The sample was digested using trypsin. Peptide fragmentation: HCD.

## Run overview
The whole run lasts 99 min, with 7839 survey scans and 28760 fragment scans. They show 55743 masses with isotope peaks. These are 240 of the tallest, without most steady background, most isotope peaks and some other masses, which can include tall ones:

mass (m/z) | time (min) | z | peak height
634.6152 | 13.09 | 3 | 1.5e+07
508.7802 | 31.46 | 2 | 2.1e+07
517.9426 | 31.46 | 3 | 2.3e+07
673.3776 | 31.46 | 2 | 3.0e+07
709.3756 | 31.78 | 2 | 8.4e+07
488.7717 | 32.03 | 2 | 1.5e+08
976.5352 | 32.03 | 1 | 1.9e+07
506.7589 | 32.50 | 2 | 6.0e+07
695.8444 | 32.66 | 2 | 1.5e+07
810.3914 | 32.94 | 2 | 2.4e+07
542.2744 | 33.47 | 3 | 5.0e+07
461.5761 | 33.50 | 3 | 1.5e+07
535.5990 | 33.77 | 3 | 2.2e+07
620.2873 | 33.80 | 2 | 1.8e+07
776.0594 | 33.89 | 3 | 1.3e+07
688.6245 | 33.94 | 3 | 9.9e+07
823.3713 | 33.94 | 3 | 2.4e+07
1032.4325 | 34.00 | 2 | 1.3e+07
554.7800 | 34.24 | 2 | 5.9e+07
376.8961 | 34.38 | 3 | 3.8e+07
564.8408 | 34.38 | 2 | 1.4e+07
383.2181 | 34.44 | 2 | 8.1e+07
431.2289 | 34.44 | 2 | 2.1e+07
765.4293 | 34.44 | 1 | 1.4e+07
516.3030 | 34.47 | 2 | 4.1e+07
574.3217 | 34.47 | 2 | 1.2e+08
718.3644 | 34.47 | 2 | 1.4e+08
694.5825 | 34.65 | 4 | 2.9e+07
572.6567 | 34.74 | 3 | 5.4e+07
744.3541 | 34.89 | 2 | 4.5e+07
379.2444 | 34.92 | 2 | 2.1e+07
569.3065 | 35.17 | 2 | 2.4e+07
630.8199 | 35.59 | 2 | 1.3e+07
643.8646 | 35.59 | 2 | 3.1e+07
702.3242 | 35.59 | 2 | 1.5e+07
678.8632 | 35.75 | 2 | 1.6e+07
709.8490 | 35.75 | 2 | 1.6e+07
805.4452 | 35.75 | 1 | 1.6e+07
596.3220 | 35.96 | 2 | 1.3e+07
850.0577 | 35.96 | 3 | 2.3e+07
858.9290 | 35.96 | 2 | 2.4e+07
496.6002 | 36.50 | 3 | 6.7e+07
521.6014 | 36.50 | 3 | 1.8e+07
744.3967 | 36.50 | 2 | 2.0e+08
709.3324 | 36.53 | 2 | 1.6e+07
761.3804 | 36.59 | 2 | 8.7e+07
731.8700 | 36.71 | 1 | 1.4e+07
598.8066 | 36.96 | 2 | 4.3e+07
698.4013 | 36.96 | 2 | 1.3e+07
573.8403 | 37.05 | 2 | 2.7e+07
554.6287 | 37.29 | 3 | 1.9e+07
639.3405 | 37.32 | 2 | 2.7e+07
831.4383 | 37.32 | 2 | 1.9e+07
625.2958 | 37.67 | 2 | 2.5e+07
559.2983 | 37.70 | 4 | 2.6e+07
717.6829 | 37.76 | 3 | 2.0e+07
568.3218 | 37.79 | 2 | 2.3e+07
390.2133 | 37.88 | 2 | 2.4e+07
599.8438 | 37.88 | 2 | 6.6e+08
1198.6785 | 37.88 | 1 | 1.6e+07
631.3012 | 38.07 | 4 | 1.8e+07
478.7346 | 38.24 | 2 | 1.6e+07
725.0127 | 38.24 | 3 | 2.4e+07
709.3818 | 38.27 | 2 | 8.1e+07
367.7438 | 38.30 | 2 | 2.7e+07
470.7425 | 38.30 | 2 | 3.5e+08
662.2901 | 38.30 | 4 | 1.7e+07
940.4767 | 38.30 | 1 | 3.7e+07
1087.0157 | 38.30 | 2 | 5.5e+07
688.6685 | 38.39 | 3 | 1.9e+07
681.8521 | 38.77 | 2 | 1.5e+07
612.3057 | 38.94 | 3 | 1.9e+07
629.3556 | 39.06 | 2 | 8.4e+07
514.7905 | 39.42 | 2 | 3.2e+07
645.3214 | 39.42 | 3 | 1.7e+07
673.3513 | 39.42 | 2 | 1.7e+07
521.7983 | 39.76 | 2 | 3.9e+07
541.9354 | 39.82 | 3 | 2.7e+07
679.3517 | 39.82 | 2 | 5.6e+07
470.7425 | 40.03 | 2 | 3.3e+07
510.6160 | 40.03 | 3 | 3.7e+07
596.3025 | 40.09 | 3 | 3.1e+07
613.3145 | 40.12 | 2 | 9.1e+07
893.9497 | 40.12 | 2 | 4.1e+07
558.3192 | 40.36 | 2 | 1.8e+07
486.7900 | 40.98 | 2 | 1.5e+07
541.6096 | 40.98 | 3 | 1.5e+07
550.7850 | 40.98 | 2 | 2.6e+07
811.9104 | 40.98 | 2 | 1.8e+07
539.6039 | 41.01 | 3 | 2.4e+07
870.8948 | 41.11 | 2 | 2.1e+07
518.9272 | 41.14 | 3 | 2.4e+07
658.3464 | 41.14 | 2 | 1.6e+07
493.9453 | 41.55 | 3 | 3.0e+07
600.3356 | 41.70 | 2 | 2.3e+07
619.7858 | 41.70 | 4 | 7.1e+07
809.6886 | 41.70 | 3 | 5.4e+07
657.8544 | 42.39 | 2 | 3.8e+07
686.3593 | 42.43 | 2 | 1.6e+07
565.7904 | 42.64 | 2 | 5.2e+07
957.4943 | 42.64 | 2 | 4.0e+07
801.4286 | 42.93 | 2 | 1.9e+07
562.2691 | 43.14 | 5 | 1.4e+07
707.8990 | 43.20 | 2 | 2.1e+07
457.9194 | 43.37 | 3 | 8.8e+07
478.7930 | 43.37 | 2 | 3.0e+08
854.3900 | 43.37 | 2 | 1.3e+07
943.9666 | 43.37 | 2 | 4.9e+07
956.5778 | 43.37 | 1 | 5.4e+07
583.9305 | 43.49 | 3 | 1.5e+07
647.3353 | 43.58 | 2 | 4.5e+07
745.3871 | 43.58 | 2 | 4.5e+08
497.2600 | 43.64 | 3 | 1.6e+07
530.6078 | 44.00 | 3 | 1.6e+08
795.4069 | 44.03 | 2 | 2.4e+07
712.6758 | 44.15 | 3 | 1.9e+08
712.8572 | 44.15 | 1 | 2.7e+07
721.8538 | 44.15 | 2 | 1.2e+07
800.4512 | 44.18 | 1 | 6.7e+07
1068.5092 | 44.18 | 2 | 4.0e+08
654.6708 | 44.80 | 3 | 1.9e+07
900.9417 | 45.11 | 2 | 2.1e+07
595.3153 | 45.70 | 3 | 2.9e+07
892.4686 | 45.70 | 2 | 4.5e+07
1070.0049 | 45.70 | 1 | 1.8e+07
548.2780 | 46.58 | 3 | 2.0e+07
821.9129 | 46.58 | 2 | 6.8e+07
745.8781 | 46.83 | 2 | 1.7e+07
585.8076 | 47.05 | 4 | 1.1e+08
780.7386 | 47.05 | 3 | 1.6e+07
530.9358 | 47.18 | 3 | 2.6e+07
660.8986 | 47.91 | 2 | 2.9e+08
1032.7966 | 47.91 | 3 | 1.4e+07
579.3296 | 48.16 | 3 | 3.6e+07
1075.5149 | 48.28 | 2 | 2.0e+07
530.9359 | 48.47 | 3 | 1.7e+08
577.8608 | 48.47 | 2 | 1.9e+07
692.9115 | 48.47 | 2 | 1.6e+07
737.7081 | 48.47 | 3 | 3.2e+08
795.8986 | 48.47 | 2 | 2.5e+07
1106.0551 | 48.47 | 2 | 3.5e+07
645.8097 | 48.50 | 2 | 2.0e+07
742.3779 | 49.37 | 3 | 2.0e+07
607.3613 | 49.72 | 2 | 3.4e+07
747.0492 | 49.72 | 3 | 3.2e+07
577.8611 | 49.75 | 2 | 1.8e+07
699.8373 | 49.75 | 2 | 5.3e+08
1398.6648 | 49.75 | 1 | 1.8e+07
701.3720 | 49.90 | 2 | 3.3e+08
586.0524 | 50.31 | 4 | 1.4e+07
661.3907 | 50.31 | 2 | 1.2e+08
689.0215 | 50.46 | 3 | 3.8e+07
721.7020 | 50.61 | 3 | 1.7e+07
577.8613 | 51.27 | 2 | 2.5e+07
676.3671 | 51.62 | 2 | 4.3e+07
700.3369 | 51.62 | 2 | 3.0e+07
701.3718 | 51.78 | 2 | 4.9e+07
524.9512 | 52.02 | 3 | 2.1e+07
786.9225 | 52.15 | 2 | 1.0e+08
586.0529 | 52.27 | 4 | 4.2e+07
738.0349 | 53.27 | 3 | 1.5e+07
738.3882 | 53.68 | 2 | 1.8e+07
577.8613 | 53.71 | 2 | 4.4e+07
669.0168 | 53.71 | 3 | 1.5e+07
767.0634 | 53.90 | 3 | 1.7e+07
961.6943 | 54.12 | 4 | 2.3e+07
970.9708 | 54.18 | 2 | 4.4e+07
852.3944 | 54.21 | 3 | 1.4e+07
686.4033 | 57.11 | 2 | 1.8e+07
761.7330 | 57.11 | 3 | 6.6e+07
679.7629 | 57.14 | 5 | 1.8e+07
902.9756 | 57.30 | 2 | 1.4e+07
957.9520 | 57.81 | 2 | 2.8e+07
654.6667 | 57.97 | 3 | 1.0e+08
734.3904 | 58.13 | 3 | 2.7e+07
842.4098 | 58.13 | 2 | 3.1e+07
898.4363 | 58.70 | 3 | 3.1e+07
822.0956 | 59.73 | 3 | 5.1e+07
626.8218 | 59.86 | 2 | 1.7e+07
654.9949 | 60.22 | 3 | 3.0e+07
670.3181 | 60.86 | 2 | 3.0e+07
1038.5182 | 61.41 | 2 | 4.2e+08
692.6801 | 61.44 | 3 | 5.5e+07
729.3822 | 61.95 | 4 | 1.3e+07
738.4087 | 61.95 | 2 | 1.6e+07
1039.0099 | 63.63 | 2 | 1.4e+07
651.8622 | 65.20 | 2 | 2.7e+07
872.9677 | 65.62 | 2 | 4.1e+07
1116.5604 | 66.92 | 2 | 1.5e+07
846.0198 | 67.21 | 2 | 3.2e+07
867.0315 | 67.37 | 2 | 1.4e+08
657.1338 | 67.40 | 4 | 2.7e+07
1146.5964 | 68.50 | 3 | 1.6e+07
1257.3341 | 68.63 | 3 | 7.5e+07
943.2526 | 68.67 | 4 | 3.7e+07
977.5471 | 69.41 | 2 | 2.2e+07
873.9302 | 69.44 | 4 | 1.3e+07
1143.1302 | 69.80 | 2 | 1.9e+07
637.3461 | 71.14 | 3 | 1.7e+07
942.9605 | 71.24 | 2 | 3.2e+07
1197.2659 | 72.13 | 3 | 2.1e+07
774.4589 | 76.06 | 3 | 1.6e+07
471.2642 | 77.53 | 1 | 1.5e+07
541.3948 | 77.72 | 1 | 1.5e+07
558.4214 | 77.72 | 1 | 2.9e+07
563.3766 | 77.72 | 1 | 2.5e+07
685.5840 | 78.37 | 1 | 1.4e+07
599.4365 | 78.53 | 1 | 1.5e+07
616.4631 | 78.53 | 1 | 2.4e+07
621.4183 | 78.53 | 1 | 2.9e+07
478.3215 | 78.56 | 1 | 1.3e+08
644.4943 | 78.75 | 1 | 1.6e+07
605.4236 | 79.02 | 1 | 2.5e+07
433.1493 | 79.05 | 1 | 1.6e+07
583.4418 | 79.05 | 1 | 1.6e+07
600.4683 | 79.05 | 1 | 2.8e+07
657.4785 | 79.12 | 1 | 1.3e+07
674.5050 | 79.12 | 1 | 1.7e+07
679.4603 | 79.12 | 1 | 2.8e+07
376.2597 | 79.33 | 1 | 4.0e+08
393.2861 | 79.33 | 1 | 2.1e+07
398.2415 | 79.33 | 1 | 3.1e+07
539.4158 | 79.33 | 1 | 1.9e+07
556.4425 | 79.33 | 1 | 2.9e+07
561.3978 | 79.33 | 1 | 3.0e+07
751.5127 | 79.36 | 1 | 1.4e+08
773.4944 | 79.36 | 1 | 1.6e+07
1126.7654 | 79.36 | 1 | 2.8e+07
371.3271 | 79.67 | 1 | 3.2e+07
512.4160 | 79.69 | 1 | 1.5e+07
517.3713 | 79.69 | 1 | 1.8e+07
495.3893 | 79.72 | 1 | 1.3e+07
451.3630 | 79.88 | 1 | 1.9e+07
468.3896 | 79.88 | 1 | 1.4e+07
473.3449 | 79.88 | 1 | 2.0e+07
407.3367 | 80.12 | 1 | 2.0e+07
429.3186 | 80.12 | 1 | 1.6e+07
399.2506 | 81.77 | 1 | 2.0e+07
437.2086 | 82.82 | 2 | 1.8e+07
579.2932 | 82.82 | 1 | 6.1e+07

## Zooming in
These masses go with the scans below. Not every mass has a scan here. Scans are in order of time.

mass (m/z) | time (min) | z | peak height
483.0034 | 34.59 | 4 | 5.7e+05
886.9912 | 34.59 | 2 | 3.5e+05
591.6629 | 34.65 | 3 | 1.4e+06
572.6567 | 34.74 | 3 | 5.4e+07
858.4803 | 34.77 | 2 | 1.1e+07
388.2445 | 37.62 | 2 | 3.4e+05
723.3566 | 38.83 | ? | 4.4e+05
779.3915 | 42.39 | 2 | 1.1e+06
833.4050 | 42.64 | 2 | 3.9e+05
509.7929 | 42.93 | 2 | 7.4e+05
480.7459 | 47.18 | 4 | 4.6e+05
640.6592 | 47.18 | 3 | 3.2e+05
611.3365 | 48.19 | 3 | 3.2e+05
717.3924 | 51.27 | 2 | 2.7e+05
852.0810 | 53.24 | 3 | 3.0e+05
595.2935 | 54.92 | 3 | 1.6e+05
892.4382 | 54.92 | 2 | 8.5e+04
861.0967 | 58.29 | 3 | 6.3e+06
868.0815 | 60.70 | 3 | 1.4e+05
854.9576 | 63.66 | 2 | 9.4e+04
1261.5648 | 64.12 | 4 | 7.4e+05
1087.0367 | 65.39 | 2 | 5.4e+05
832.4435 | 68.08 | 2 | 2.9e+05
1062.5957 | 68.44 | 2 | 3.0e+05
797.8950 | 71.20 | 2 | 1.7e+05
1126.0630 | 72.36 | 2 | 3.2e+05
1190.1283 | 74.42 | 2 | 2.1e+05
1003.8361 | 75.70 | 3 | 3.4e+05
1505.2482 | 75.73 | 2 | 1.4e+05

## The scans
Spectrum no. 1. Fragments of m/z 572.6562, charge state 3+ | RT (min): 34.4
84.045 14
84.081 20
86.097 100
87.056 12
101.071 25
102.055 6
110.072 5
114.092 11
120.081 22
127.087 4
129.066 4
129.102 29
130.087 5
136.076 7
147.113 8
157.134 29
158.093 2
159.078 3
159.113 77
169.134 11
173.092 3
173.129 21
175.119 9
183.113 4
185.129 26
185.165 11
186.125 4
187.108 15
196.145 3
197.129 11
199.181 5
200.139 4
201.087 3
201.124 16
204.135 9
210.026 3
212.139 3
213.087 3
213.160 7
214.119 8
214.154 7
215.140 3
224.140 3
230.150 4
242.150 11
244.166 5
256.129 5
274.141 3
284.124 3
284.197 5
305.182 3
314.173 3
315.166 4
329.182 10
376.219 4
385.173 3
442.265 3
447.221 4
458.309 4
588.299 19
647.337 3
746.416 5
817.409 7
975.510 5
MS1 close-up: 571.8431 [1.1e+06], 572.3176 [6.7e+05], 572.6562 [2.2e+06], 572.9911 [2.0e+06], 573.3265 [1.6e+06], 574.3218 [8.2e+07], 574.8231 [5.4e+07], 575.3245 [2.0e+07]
Peaks accounted for: 84.045 = imm. Q-NH3, 84.081 = imm. K-NH3, 86.097 = imm. L/I, 101.071 = imm. Q, 129.102 = y1-H2O, 130.087 = y1-NH3, 147.113 = y1, 159.113 = a2, 186.125 = y2-H2O, 187.108 = b2, 204.135 = y2, 256.129 = b3-H2O, 274.141 = b3, 284.124 = internal PDA, 305.182 = y3, 329.182 = internal SLQ, 376.219 = y4, 385.173 = internal PDAT, 442.265 = internal SLQL, 588.299 = y6, 975.510 = y10
Leading candidate: SVSLQLISATKPDATGK
Assignment confidence: secure, 99%

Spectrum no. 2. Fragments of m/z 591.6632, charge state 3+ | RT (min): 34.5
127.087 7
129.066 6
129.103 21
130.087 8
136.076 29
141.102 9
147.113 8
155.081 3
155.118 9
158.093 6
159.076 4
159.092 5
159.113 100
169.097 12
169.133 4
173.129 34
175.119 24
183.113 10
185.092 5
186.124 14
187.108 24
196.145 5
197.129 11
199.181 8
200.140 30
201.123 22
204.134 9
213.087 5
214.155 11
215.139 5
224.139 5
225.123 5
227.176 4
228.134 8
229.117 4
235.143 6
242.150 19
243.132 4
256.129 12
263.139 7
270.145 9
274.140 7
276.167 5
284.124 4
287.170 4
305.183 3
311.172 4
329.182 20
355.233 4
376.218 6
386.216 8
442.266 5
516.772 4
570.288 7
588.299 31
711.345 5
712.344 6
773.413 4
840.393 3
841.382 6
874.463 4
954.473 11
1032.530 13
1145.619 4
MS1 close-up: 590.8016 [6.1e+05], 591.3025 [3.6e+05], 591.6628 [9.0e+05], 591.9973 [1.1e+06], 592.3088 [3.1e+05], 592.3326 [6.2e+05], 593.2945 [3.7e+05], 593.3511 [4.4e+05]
Against scan 1, this peptide measures about 57.02 Da heavier. Shared peaks include that scan's b2, b3, y1, y2, y3, y4 and y6. Moved by the same mass: that scan's y10 to 1032.530.
Peaks accounted for: 129.103 = y1-H2O, 130.087 = y1-NH3, 147.113 = y1, 159.113 = a2, 169.097 = b2-H2O, 186.124 = y2-H2O, 187.108 = b2, 204.134 = y2, 256.129 = b3-H2O, 274.140 = b3, 284.124 = internal PDA, 287.170 = y3-H2O, 305.183 = y3, 311.172 = internal SLQ-H2O, 329.182 = internal SLQ, 355.233 = internal LQL, 376.218 = y4, 442.266 = internal SLQL, 516.772 = y10++, 570.288 = y6-H2O, 588.299 = y6, 773.413 = y7, 874.463 = y8, 1032.530 = y10, 1145.619 = y11
Leading candidate: SVSLQLISATK(+57.02)PDATGK
Assignment confidence: probable, 90%

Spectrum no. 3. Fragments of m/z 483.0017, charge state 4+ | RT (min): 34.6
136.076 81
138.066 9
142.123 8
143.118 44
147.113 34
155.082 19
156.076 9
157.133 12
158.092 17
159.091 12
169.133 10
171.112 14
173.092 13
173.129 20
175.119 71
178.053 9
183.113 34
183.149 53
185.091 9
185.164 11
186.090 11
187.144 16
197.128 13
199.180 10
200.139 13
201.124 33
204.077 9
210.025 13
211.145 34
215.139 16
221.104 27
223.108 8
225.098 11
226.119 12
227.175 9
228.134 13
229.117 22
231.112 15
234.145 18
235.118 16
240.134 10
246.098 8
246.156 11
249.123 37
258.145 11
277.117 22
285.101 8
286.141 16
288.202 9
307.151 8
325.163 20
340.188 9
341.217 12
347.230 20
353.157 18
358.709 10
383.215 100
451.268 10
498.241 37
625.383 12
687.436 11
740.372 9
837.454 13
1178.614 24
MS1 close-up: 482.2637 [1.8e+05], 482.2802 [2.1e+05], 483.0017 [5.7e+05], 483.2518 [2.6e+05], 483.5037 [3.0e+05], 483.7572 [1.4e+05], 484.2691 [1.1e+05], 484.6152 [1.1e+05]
Peaks accounted for: 158.092 = y1-NH3, 175.119 = y1, 201.124 = a2, 229.117 = b2, 246.156 = y2, 258.145 = a3, 286.141 = b3, 340.188 = internal PIE, 353.157 = internal AGSH, 383.215 = y3, 498.241 = y4, 740.372 = y6, 1178.614 = y10
Leading candidate: LDGLAGSHPIEVEIN(+0.98)HAR
Assignment confidence: probable, 90%

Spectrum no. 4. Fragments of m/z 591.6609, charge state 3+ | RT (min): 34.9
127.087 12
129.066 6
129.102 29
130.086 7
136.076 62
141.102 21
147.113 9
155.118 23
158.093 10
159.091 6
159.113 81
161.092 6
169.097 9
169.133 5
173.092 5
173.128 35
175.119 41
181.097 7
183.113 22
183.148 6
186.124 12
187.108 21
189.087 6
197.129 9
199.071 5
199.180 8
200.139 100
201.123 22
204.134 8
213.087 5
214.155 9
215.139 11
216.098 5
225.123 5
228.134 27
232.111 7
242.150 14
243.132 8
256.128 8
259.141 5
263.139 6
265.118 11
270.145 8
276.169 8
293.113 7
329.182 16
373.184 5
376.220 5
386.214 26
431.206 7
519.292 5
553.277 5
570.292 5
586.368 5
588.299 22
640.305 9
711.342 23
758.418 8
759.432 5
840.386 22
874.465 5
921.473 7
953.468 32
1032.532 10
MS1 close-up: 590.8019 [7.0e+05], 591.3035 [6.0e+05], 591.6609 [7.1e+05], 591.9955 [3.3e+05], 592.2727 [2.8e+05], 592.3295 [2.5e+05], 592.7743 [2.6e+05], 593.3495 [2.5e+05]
Peaks accounted for: 129.102 = y1-H2O, 130.086 = y1-NH3, 147.113 = y1, 159.113 = a2, 169.097 = b2-H2O, 186.124 = y2-H2O, 187.108 = b2, 204.134 = y2, 256.128 = b3-H2O, 376.220 = y4, 570.292 = y6-H2O, 588.299 = y6, 874.465 = y8, 1032.532 = y10
Leading candidate: SVSLQLISATK(+57.02)PDATGK
Assignment confidence: uncertain, 40%

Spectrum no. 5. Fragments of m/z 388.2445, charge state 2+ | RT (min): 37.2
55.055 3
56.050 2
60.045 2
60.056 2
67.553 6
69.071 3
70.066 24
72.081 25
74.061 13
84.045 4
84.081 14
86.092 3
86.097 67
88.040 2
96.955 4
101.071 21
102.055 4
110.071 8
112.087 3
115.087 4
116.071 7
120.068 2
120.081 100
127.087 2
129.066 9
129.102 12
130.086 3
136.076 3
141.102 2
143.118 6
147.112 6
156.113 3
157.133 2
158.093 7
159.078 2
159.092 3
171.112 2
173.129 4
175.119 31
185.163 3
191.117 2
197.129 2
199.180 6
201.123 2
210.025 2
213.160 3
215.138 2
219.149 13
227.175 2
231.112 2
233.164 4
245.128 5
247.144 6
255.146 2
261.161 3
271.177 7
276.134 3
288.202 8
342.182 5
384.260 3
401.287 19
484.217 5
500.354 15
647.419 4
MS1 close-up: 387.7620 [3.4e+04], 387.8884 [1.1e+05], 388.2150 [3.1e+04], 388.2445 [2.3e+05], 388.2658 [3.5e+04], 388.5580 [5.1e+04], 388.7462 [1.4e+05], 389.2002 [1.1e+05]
Peaks accounted for: 72.081 = imm. V, 86.097 = imm. L/I, 101.071 = a2, 112.087 = imm. R-NH3, 120.081 = imm. F, 129.066 = b2, 158.093 = y1-NH3, 175.119 = y1, 185.163 = internal VL-CO, 199.180 = internal LL-CO, 213.160 = internal VL, 219.149 = internal FV-CO, 227.175 = internal LL, 247.144 = internal FV, 271.177 = y2-NH3, 276.134 = b3, 288.202 = y2, 384.260 = y3-NH3, 401.287 = y3, 500.354 = y4, 647.419 = y5
Leading candidate: GAFVLLR
Assignment confidence: secure, 98%

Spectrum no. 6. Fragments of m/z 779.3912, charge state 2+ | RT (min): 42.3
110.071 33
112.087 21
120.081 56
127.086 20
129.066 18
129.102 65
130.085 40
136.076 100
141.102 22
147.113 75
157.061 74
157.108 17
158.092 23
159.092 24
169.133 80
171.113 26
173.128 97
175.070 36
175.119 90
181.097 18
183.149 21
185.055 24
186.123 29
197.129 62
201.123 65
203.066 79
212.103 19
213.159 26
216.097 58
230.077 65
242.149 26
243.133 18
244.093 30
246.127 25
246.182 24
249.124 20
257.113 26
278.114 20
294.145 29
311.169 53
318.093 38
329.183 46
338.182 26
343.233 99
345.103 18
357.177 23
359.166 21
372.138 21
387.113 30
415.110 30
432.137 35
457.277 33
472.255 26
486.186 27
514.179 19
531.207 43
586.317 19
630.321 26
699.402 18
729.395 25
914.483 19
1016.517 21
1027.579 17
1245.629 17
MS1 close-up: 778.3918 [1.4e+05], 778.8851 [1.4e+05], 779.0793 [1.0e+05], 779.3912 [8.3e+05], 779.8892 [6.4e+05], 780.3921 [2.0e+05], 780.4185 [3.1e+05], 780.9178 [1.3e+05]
Peaks accounted for: 129.102 = y1-H2O, 130.085 = y1-NH3, 147.113 = y1, 175.070 = a2, 185.055 = b2-H2O, 203.066 = b2, 246.182 = y2, 311.169 = internal NPV, 318.093 = b3, 329.183 = internal ISQ, 343.233 = y3, 345.103 = internal DDN, 357.177 = internal IEN, 415.110 = b4-NH3, 432.137 = b4, 457.277 = y4, 514.179 = b5-NH3, 531.207 = b5, 586.317 = y5, 699.402 = y6, 914.483 = y8, 1027.579 = y9
Leading candidate: SDDNVISQIENPVK
Assignment confidence: secure, 99%

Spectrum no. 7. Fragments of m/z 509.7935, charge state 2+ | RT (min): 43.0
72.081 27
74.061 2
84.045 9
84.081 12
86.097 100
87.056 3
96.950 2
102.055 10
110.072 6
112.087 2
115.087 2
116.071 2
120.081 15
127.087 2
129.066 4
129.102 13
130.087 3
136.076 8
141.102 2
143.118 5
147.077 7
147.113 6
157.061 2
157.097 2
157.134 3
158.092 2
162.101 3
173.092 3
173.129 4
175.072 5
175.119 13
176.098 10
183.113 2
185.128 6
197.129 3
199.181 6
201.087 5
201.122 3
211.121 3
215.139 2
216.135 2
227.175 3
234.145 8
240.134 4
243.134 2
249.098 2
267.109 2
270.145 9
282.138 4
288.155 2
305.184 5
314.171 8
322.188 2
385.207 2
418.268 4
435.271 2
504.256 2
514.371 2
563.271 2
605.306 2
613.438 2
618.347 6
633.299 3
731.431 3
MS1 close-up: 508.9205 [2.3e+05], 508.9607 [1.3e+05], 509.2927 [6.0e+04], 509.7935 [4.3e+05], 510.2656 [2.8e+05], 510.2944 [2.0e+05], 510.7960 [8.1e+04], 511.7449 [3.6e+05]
Peaks accounted for: 84.045 = imm. E-H2O, 84.081 = imm. K-NH3, 86.097 = imm. L/I, 102.055 = imm. E, 129.102 = y1-H2O, 130.087 = y1-NH3, 147.077 = a2, 147.113 = y1, 157.061 = b2-H2O, 157.134 = internal LA-CO, 173.092 = internal AE-CO, 173.129 = internal SL-CO, 175.072 = b2, 183.113 = internal SL-H2O, 185.128 = internal LA, 199.181 = internal LL-CO, 201.087 = internal AE, 201.122 = internal SL, 215.139 = internal EL-CO, 216.135 = y2-H2O, 227.175 = internal LL, 234.145 = y2, 243.134 = internal EL, 270.145 = b3-H2O, 288.155 = b3, 305.184 = y3, 314.171 = internal LAE, 385.207 = internal AELA, 418.268 = y4, 618.347 = y6, 731.431 = y7
Leading candidate: SSLLAELASK
Assignment confidence: secure, 99%

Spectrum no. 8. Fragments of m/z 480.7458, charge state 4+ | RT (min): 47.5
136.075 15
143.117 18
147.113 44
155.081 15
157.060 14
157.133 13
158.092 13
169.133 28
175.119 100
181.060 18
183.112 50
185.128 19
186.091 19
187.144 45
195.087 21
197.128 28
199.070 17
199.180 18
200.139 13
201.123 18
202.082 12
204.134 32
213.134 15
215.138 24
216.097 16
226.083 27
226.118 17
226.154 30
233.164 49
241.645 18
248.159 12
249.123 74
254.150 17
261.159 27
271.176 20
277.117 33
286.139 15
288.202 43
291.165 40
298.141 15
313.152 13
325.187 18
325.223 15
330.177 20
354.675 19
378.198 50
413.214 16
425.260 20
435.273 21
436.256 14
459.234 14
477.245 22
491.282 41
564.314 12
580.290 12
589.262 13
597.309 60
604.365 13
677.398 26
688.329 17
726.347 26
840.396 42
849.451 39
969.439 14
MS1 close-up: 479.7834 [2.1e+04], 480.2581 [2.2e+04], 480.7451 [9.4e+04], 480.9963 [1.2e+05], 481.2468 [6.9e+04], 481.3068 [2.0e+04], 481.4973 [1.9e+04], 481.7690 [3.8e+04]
Peaks accounted for: 158.092 = y1-NH3, 175.119 = y1, 202.082 = b2, 213.134 = y3++, 241.645 = y4++, 271.176 = y2-NH3, 288.202 = y2, 313.152 = b3-NH3, 330.177 = b3, 354.675 = y6-H2O++, 425.260 = y3, 459.234 = b4-H2O, 477.245 = b4, 597.309 = y5, 726.347 = y6, 840.396 = y7, 969.439 = y8
Leading candidate: SNKFLTLFENEN(+0.98)GHIR
Assignment confidence: secure, 98%

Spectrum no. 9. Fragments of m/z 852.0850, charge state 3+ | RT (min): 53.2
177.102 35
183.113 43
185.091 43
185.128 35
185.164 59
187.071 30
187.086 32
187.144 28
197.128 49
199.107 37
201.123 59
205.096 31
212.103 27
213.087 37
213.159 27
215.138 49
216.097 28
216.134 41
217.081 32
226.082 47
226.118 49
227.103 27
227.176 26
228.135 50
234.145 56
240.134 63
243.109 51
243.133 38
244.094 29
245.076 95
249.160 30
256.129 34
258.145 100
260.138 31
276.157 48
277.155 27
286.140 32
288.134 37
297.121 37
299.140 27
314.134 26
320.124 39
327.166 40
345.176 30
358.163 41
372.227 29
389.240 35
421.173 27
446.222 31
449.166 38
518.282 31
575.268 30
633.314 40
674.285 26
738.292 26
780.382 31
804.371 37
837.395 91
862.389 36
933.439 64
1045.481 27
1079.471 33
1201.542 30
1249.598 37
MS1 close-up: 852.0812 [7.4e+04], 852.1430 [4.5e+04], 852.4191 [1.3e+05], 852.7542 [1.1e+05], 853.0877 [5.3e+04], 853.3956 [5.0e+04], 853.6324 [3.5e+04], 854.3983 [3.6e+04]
Peaks accounted for: 199.107 = b2-NH3, 216.134 = b2, 258.145 = y2-H2O, 276.157 = y2, 288.134 = b5++, 320.124 = internal GFD, 327.166 = b3-H2O, 345.176 = b3, 358.163 = internal DEI, 389.240 = y3, 446.222 = b4, 449.166 = internal GFDE, 518.282 = y4, 575.268 = b5, 633.314 = y5, 780.382 = y6, 837.395 = y7, 862.389 = b7, 933.439 = b8, 1249.598 = y11
Leading candidate: SKETETWAVSSVGINQGFDEIEK
Assignment confidence: secure, 99%

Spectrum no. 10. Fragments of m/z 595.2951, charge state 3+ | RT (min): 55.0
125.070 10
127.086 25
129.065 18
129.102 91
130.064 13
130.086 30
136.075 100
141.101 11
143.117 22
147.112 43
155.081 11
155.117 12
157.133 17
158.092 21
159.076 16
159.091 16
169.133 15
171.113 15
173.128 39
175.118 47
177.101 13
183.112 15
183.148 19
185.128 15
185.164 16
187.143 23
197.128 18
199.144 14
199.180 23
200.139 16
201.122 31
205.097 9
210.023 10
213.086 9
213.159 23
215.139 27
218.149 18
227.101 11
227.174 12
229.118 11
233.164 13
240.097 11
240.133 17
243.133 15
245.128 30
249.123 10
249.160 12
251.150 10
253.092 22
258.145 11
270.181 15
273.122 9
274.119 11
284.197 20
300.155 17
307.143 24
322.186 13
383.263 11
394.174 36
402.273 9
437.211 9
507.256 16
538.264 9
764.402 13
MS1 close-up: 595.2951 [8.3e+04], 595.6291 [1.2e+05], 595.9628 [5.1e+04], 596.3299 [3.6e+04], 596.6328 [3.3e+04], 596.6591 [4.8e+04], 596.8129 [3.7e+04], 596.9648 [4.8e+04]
Peaks accounted for: 129.102 = y1-H2O, 130.086 = y1-NH3, 147.112 = y1, 157.133 = a2, 185.128 = b2, 240.133 = internal GSI-H2O, 245.128 = y4-H2O++, 258.145 = internal GSI, 307.143 = y2, 322.186 = b3, 394.174 = y3, 437.211 = b4, 507.256 = y4, 538.264 = b5, 764.402 = y7
Leading candidate: ALHDTFSTFGSILSC(+57.02)K
Assignment confidence: secure, 99%

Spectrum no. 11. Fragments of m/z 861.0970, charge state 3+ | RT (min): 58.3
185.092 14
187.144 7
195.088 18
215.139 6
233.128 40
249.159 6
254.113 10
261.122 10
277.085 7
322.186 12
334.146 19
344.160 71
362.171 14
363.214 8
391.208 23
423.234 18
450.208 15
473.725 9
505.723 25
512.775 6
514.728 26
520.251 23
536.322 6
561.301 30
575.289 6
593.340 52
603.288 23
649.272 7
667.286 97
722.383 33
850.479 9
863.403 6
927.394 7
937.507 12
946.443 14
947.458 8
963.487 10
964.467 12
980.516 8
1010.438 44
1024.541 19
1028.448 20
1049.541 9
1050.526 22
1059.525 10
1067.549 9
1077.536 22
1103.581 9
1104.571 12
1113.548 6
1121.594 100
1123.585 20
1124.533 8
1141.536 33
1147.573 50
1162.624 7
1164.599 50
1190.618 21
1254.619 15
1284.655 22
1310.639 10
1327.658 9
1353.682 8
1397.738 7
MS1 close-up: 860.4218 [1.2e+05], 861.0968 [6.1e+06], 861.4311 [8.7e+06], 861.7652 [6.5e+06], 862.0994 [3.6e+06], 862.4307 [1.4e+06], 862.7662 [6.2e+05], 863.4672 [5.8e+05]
Peaks accounted for: no ion series assigned
Leading candidate: none found

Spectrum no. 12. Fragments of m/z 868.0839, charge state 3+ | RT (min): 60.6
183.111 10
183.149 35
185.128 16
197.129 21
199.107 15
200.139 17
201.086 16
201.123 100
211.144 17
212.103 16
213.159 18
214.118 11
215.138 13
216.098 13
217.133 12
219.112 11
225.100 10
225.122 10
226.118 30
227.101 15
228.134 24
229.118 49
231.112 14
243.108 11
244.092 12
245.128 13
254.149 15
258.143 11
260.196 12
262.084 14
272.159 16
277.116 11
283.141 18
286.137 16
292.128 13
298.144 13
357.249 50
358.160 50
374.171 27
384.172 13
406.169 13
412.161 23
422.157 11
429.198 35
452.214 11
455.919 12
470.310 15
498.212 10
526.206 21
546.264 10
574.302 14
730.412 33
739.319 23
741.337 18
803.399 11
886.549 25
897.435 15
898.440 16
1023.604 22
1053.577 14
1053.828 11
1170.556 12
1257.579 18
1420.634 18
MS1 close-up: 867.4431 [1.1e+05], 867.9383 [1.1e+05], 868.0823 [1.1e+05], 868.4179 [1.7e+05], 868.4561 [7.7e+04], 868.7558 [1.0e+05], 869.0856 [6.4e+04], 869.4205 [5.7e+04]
Peaks accounted for: 216.098 = a3, 244.092 = b3, 741.337 = y5, 897.435 = y7, 898.440 = y7 isotope, 1170.556 = y9, 1257.579 = y10, 1420.634 = y11
Leading candidate: GEGPAIGIDLGTTYSC(+71.04)VGVWQHDR
Assignment confidence: uncertain, 40%

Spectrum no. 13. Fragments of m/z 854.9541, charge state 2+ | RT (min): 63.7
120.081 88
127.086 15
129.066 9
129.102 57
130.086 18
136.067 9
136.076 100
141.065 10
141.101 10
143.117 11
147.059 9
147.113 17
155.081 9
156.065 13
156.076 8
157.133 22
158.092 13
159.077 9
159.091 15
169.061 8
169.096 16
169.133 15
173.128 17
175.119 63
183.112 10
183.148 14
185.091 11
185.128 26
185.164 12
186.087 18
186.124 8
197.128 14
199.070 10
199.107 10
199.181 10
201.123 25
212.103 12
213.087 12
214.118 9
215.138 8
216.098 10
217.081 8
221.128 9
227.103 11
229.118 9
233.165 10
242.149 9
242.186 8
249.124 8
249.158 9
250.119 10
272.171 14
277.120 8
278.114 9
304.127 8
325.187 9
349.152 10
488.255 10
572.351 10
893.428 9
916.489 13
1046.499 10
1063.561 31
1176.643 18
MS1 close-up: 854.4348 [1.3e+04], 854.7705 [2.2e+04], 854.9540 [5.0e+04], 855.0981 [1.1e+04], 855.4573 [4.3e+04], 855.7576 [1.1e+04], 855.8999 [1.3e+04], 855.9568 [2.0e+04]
Peaks accounted for: 120.081 = imm. F, 136.076 = imm. Y, 157.133 = a2, 158.092 = y1-NH3, 175.119 = y1, 185.128 = b2, 349.152 = internal ANY, 572.351 = y5, 916.489 = y8, 1063.561 = y9, 1176.643 = y10
Leading candidate: ALANYLFNTENALVR
Assignment confidence: probable, 85%

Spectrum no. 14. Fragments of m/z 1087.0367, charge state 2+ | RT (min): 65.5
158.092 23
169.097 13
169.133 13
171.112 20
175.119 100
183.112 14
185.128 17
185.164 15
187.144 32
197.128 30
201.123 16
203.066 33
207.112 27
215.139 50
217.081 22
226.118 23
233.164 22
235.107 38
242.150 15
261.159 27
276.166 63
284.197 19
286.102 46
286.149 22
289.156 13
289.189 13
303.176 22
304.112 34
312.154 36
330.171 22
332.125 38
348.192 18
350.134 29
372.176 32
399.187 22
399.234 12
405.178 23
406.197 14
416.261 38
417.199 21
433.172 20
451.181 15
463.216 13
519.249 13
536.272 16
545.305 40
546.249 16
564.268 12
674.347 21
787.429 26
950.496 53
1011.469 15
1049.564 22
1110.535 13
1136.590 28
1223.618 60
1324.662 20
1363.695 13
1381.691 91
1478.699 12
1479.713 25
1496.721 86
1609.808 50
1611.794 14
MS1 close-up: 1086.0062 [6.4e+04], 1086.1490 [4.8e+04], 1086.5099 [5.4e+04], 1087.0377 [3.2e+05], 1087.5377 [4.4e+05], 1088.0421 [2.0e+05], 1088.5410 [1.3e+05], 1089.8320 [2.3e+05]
Peaks accounted for: 158.092 = y1-NH3, 175.119 = y1, 187.144 = a2, 197.128 = b2-H2O, 203.066 = internal DS, 207.112 = internal SF-CO, 215.139 = b2, 217.081 = internal TD, 233.164 = internal FL-CO, 235.107 = internal SF, 242.150 = internal LQ, 261.159 = internal FL, 286.102 = internal TDS-H2O, 286.149 = y2-NH3, 303.176 = y2, 304.112 = internal TDS, 312.154 = b3-H2O, 330.171 = b3, 332.125 = internal DSF-H2O, 348.192 = internal SFL, 350.134 = internal DSF, 372.176 = internal LEE, 399.187 = b4-H2O, 399.234 = y3-NH3, 406.197 = internal YLE, 416.261 = y3, 417.199 = b4, 451.181 = internal TDSF, 463.216 = internal DSFL, 536.272 = a5, 545.305 = y4, 546.249 = b5-H2O, 564.268 = b5, 674.347 = y5, 787.429 = y6, 950.496 = y7, 1049.564 = y8, 1136.590 = y9, 1223.618 = y10, 1324.662 = y11, 1363.695 = y12-H2O, 1381.691 = y12, 1478.699 = y13-H2O, 1479.713 = y13-NH3, 1496.721 = y13, 1609.808 = y14
Leading candidate: LTDSFLDGTSSVYLEELQR
Assignment confidence: secure, 99%

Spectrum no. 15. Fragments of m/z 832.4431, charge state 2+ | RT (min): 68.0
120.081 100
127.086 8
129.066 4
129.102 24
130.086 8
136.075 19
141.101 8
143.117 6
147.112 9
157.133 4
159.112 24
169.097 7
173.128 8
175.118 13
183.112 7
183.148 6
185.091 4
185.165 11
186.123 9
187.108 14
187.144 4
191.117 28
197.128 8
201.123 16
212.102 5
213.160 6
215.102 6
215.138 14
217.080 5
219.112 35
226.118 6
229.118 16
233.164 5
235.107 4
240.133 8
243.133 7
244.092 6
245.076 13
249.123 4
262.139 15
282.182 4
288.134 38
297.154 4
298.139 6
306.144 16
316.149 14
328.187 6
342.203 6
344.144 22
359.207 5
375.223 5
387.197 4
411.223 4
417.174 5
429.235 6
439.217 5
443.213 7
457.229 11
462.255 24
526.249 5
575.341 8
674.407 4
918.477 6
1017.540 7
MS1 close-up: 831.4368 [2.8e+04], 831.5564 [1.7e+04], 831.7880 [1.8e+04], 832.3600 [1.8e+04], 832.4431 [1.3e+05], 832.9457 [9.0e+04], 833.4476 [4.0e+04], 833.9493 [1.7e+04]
Peaks accounted for: 120.081 = imm. F, 129.102 = y1-H2O, 130.086 = y1-NH3, 147.112 = y1, 159.112 = internal SV-CO, 169.097 = internal SV-H2O, 173.128 = internal IS-CO, 183.112 = internal IS-H2O, 185.165 = internal IV-CO, 187.108 = internal SV, 191.117 = a2, 201.123 = internal IS, 213.160 = internal IV, 215.102 = internal VD, 215.138 = internal EI-CO, 217.080 = internal DE-CO, 219.112 = b2, 229.118 = internal VE, 243.133 = internal EI, 245.076 = internal DE, 262.139 = y2, 288.134 = b3-H2O, 298.139 = internal SVE-H2O, 306.144 = b3, 316.149 = internal SVE, 328.187 = internal IVD, 342.203 = internal VEI, 344.144 = internal VDE, 375.223 = y3, 429.235 = internal SVEI, 443.213 = internal VDEV, 457.229 = internal EIVD, 462.255 = y4, 575.341 = y5, 674.407 = y6, 918.477 = y8, 1017.540 = y9
Leading candidate: FASVEIVDEVISLDK
Assignment confidence: secure, 99%

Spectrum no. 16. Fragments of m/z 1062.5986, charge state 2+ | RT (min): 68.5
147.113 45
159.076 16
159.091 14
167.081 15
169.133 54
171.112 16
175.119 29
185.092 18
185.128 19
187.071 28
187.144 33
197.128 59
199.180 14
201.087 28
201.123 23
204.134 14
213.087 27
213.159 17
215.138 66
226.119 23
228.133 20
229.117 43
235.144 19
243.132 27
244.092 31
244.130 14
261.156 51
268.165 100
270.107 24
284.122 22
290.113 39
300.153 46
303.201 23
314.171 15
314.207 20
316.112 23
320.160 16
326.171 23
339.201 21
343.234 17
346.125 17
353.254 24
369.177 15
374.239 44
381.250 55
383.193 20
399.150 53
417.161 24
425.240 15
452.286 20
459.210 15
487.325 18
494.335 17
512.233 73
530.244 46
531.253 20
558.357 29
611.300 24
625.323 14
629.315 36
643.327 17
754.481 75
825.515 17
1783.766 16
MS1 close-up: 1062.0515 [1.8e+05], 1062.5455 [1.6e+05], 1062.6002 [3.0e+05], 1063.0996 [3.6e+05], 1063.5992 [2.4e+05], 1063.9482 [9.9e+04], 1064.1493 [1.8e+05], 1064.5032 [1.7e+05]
Peaks accounted for: 147.113 = y1, 201.123 = a2, 229.117 = b2, 244.130 = y2-NH3, 261.156 = y2, 268.165 = internal APV, 300.153 = b3, 314.171 = internal ELA, 314.207 = internal TLV, 316.112 = internal DAE, 339.201 = internal APVA, 346.125 = internal SEE, 374.239 = y3, 381.250 = internal LAPV, 417.161 = internal DAET, 459.210 = internal SEEL, 487.325 = y4, 494.335 = internal PVAIL, 512.233 = b5-H2O, 530.244 = b5, 558.357 = y5, 625.323 = b6-H2O, 643.327 = b6, 754.481 = y7, 825.515 = y8
Leading candidate: IDAETLVVSEELAPVAILNK
Assignment confidence: secure, 99%

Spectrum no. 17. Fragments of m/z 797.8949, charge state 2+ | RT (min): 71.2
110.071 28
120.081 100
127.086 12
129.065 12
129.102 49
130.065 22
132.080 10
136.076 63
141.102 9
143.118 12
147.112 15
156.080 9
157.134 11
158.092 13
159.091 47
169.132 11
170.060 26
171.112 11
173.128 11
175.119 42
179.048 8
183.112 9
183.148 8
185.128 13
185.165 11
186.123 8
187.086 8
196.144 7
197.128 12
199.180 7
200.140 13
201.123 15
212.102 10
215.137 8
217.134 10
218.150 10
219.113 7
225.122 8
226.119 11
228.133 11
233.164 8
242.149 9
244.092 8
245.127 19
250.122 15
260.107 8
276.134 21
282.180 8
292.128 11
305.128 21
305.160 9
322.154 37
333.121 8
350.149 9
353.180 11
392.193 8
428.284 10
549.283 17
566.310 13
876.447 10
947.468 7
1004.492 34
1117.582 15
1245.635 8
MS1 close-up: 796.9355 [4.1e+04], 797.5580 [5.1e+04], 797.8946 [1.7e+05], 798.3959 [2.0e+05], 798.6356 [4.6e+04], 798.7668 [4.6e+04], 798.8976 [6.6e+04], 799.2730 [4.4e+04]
Peaks accounted for: 120.081 = imm. F, 129.065 = internal GA, 136.076 = imm. Y, 143.118 = internal LG-CO, 158.092 = y1-NH3, 159.091 = imm. W, 171.112 = internal LG, 175.119 = y1, 217.134 = internal PF-CO, 219.113 = internal AF, 242.149 = internal QL, 245.127 = internal PF, 276.134 = internal GAF, 292.128 = internal YQ, 305.160 = y2-NH3, 322.154 = a2, 350.149 = b2, 549.283 = y4-NH3, 566.310 = y4, 876.447 = y6, 947.468 = y7, 1004.492 = y8, 1117.582 = y9, 1245.635 = y10
Leading candidate: WYQLGAFYPFFR
Assignment confidence: secure, 99%

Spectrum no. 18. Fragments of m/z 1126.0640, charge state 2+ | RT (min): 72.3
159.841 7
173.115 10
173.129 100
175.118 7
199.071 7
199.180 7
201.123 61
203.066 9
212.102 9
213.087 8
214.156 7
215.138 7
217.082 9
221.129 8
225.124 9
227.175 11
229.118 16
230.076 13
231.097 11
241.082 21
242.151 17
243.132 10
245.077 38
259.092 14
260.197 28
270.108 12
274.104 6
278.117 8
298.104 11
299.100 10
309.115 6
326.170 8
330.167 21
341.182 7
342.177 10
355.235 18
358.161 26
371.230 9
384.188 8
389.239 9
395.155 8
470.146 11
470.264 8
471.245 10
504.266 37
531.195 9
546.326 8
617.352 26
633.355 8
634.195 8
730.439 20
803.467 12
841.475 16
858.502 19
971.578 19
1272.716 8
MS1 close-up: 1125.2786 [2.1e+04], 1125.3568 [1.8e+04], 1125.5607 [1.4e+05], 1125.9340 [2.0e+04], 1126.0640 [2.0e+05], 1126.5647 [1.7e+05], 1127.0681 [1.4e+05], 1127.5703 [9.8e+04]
Peaks accounted for: 173.129 = a2, 199.180 = internal LI-CO, 201.123 = b2, 203.066 = internal DS, 214.156 = internal IQ-CO, 215.138 = internal IE-CO, 217.082 = internal DE-CO, 225.124 = internal IE-H2O, 227.175 = internal LI, 229.118 = internal ID, 230.076 = internal GGD, 231.097 = internal EE-CO, 241.082 = internal EE-H2O, 242.151 = internal IQ, 243.132 = internal IE, 245.077 = internal DE, 259.092 = internal EE, 260.197 = y2, 330.167 = b3, 342.177 = internal NNL, 355.235 = internal LIQ, 358.161 = internal IDE, 371.230 = y3-H2O, 389.239 = y3, 470.264 = internal QLID, 471.245 = internal LIDE, 504.266 = y4, 617.352 = y5, 730.439 = y6, 841.475 = y7-NH3, 858.502 = y7, 971.578 = y8
Leading candidate: SIEEGGDSYNNLIQLIDELK via the M+1 peak
Assignment confidence: probable, 90%

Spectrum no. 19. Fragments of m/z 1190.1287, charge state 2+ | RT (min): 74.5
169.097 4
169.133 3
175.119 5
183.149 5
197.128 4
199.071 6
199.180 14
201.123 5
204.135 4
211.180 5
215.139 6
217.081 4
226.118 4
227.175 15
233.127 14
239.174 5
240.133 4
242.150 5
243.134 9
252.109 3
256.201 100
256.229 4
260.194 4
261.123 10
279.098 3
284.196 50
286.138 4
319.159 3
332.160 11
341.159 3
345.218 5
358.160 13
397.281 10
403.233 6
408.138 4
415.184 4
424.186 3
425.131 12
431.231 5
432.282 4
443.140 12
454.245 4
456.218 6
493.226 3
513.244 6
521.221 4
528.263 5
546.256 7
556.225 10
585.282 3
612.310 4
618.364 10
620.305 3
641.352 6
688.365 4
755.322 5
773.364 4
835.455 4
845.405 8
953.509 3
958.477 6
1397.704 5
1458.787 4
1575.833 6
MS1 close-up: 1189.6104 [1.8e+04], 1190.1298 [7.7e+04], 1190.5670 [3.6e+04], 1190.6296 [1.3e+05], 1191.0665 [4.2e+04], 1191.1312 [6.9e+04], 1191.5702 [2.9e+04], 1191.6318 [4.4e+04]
Peaks accounted for: 256.201 = a2, 260.194 = y2, 284.196 = b2, 286.138 = internal AVD, 332.160 = internal PYA, 358.160 = internal IED, 397.281 = b3, 408.138 = internal EDY, 415.184 = internal DGLE, 424.186 = internal YPY, 431.231 = internal PYAV, 432.282 = y4, 521.221 = internal IEDY, 546.256 = internal PYAVD, 618.364 = y5, 641.352 = b5, 1575.833 = y14
Leading candidate: (+57.02)-LLIEDYPYAVDGLEIWTAIK
Assignment confidence: uncertain, 40%

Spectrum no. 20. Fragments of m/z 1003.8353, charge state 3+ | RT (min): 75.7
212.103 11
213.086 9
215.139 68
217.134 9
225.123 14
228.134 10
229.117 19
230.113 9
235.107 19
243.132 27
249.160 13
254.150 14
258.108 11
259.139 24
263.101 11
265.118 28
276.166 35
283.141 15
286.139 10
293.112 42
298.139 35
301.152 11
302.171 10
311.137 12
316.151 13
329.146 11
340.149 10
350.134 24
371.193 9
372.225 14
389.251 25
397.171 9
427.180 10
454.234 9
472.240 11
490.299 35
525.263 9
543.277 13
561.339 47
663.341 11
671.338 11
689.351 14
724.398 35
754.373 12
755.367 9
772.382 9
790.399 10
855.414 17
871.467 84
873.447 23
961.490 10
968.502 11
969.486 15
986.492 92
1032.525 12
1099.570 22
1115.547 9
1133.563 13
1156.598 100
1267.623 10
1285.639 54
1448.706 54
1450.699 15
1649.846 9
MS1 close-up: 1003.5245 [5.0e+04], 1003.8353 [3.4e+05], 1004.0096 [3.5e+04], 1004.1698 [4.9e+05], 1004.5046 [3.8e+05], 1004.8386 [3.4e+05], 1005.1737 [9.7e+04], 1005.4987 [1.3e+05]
Peaks accounted for: 212.103 = internal QT-H2O, 215.139 = b2, 225.123 = internal IE-H2O, 229.117 = internal ID, 230.113 = internal QT, 235.107 = internal YA, 243.132 = internal IE, 259.139 = y2-NH3, 263.101 = internal DF, 265.118 = internal YE-CO, 276.166 = y2, 283.141 = internal TAQ-H2O, 286.139 = internal GID, 293.112 = internal YE, 298.139 = internal IDS-H2O, 301.152 = internal TAQ, 302.171 = b3, 311.137 = internal FY, 316.151 = internal IDS, 350.134 = internal YEG, 371.193 = b4-H2O, 372.225 = y3-NH3, 389.251 = y3, 472.240 = b5-H2O, 490.299 = y4, 543.277 = b6-H2O, 561.339 = y5, 671.338 = b7-H2O, 689.351 = b7, 724.398 = y6, 772.382 = b8-H2O, 790.399 = b8, 871.467 = y7, 986.492 = y8, 1099.570 = y9, 1115.547 = b11-H2O, 1133.563 = b11, 1156.598 = y10, 1267.623 = y11-H2O, 1285.639 = y11, 1448.706 = b14
Leading candidate: TLSSTAQTTIEIDSLYEGIDFYATITR
Assignment confidence: secure, 99%

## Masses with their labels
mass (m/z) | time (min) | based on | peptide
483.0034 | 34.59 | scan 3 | LDGLAGSHPIEVEIN(+0.98)HAR
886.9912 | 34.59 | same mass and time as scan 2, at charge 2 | SVSLQLISATK(+57.02)PDATGK
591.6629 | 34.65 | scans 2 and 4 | SVSLQLISATK(+57.02)PDATGK
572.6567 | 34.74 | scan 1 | SVSLQLISATKPDATGK
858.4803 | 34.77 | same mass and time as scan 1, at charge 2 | SVSLQLISATKPDATGK
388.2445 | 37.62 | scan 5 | GAFVLLR
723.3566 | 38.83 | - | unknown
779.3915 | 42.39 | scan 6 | SDDNVISQIENPVK
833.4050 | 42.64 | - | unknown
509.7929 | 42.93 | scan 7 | SSLLAELASK
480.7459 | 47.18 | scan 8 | SNKFLTLFENEN(+0.98)GHIR
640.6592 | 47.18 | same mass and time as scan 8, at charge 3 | SNKFLTLFENEN(+0.98)GHIR
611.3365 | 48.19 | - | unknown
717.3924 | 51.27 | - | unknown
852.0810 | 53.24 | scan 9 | SKETETWAVSSVGINQGFDEIEK
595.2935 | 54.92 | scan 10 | ALHDTFSTFGSILSC(+57.02)K
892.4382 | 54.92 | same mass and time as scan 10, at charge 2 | ALHDTFSTFGSILSC(+57.02)K
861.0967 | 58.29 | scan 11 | unknown
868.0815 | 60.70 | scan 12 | GEGPAIGIDLGTTYSC(+71.04)VGVWQHDR (only a guess)
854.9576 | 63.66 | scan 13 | ALANYLFNTENALVR
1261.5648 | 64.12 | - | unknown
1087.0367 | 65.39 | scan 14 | LTDSFLDGTSSVYLEELQR
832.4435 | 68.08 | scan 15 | FASVEIVDEVISLDK
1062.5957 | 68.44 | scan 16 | IDAETLVVSEELAPVAILNK
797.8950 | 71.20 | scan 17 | WYQLGAFYPFFR
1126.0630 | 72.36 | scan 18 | SIEEGGDSYNNLIQLIDELK via the M+1 peak
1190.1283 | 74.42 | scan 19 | (+57.02)-LLIEDYPYAVDGLEIWTAIK (only a guess)
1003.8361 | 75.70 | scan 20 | TLSSTAQTTIEIDSLYEGIDFYATITR
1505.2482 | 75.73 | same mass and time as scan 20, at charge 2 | TLSSTAQTTIEIDSLYEGIDFYATITR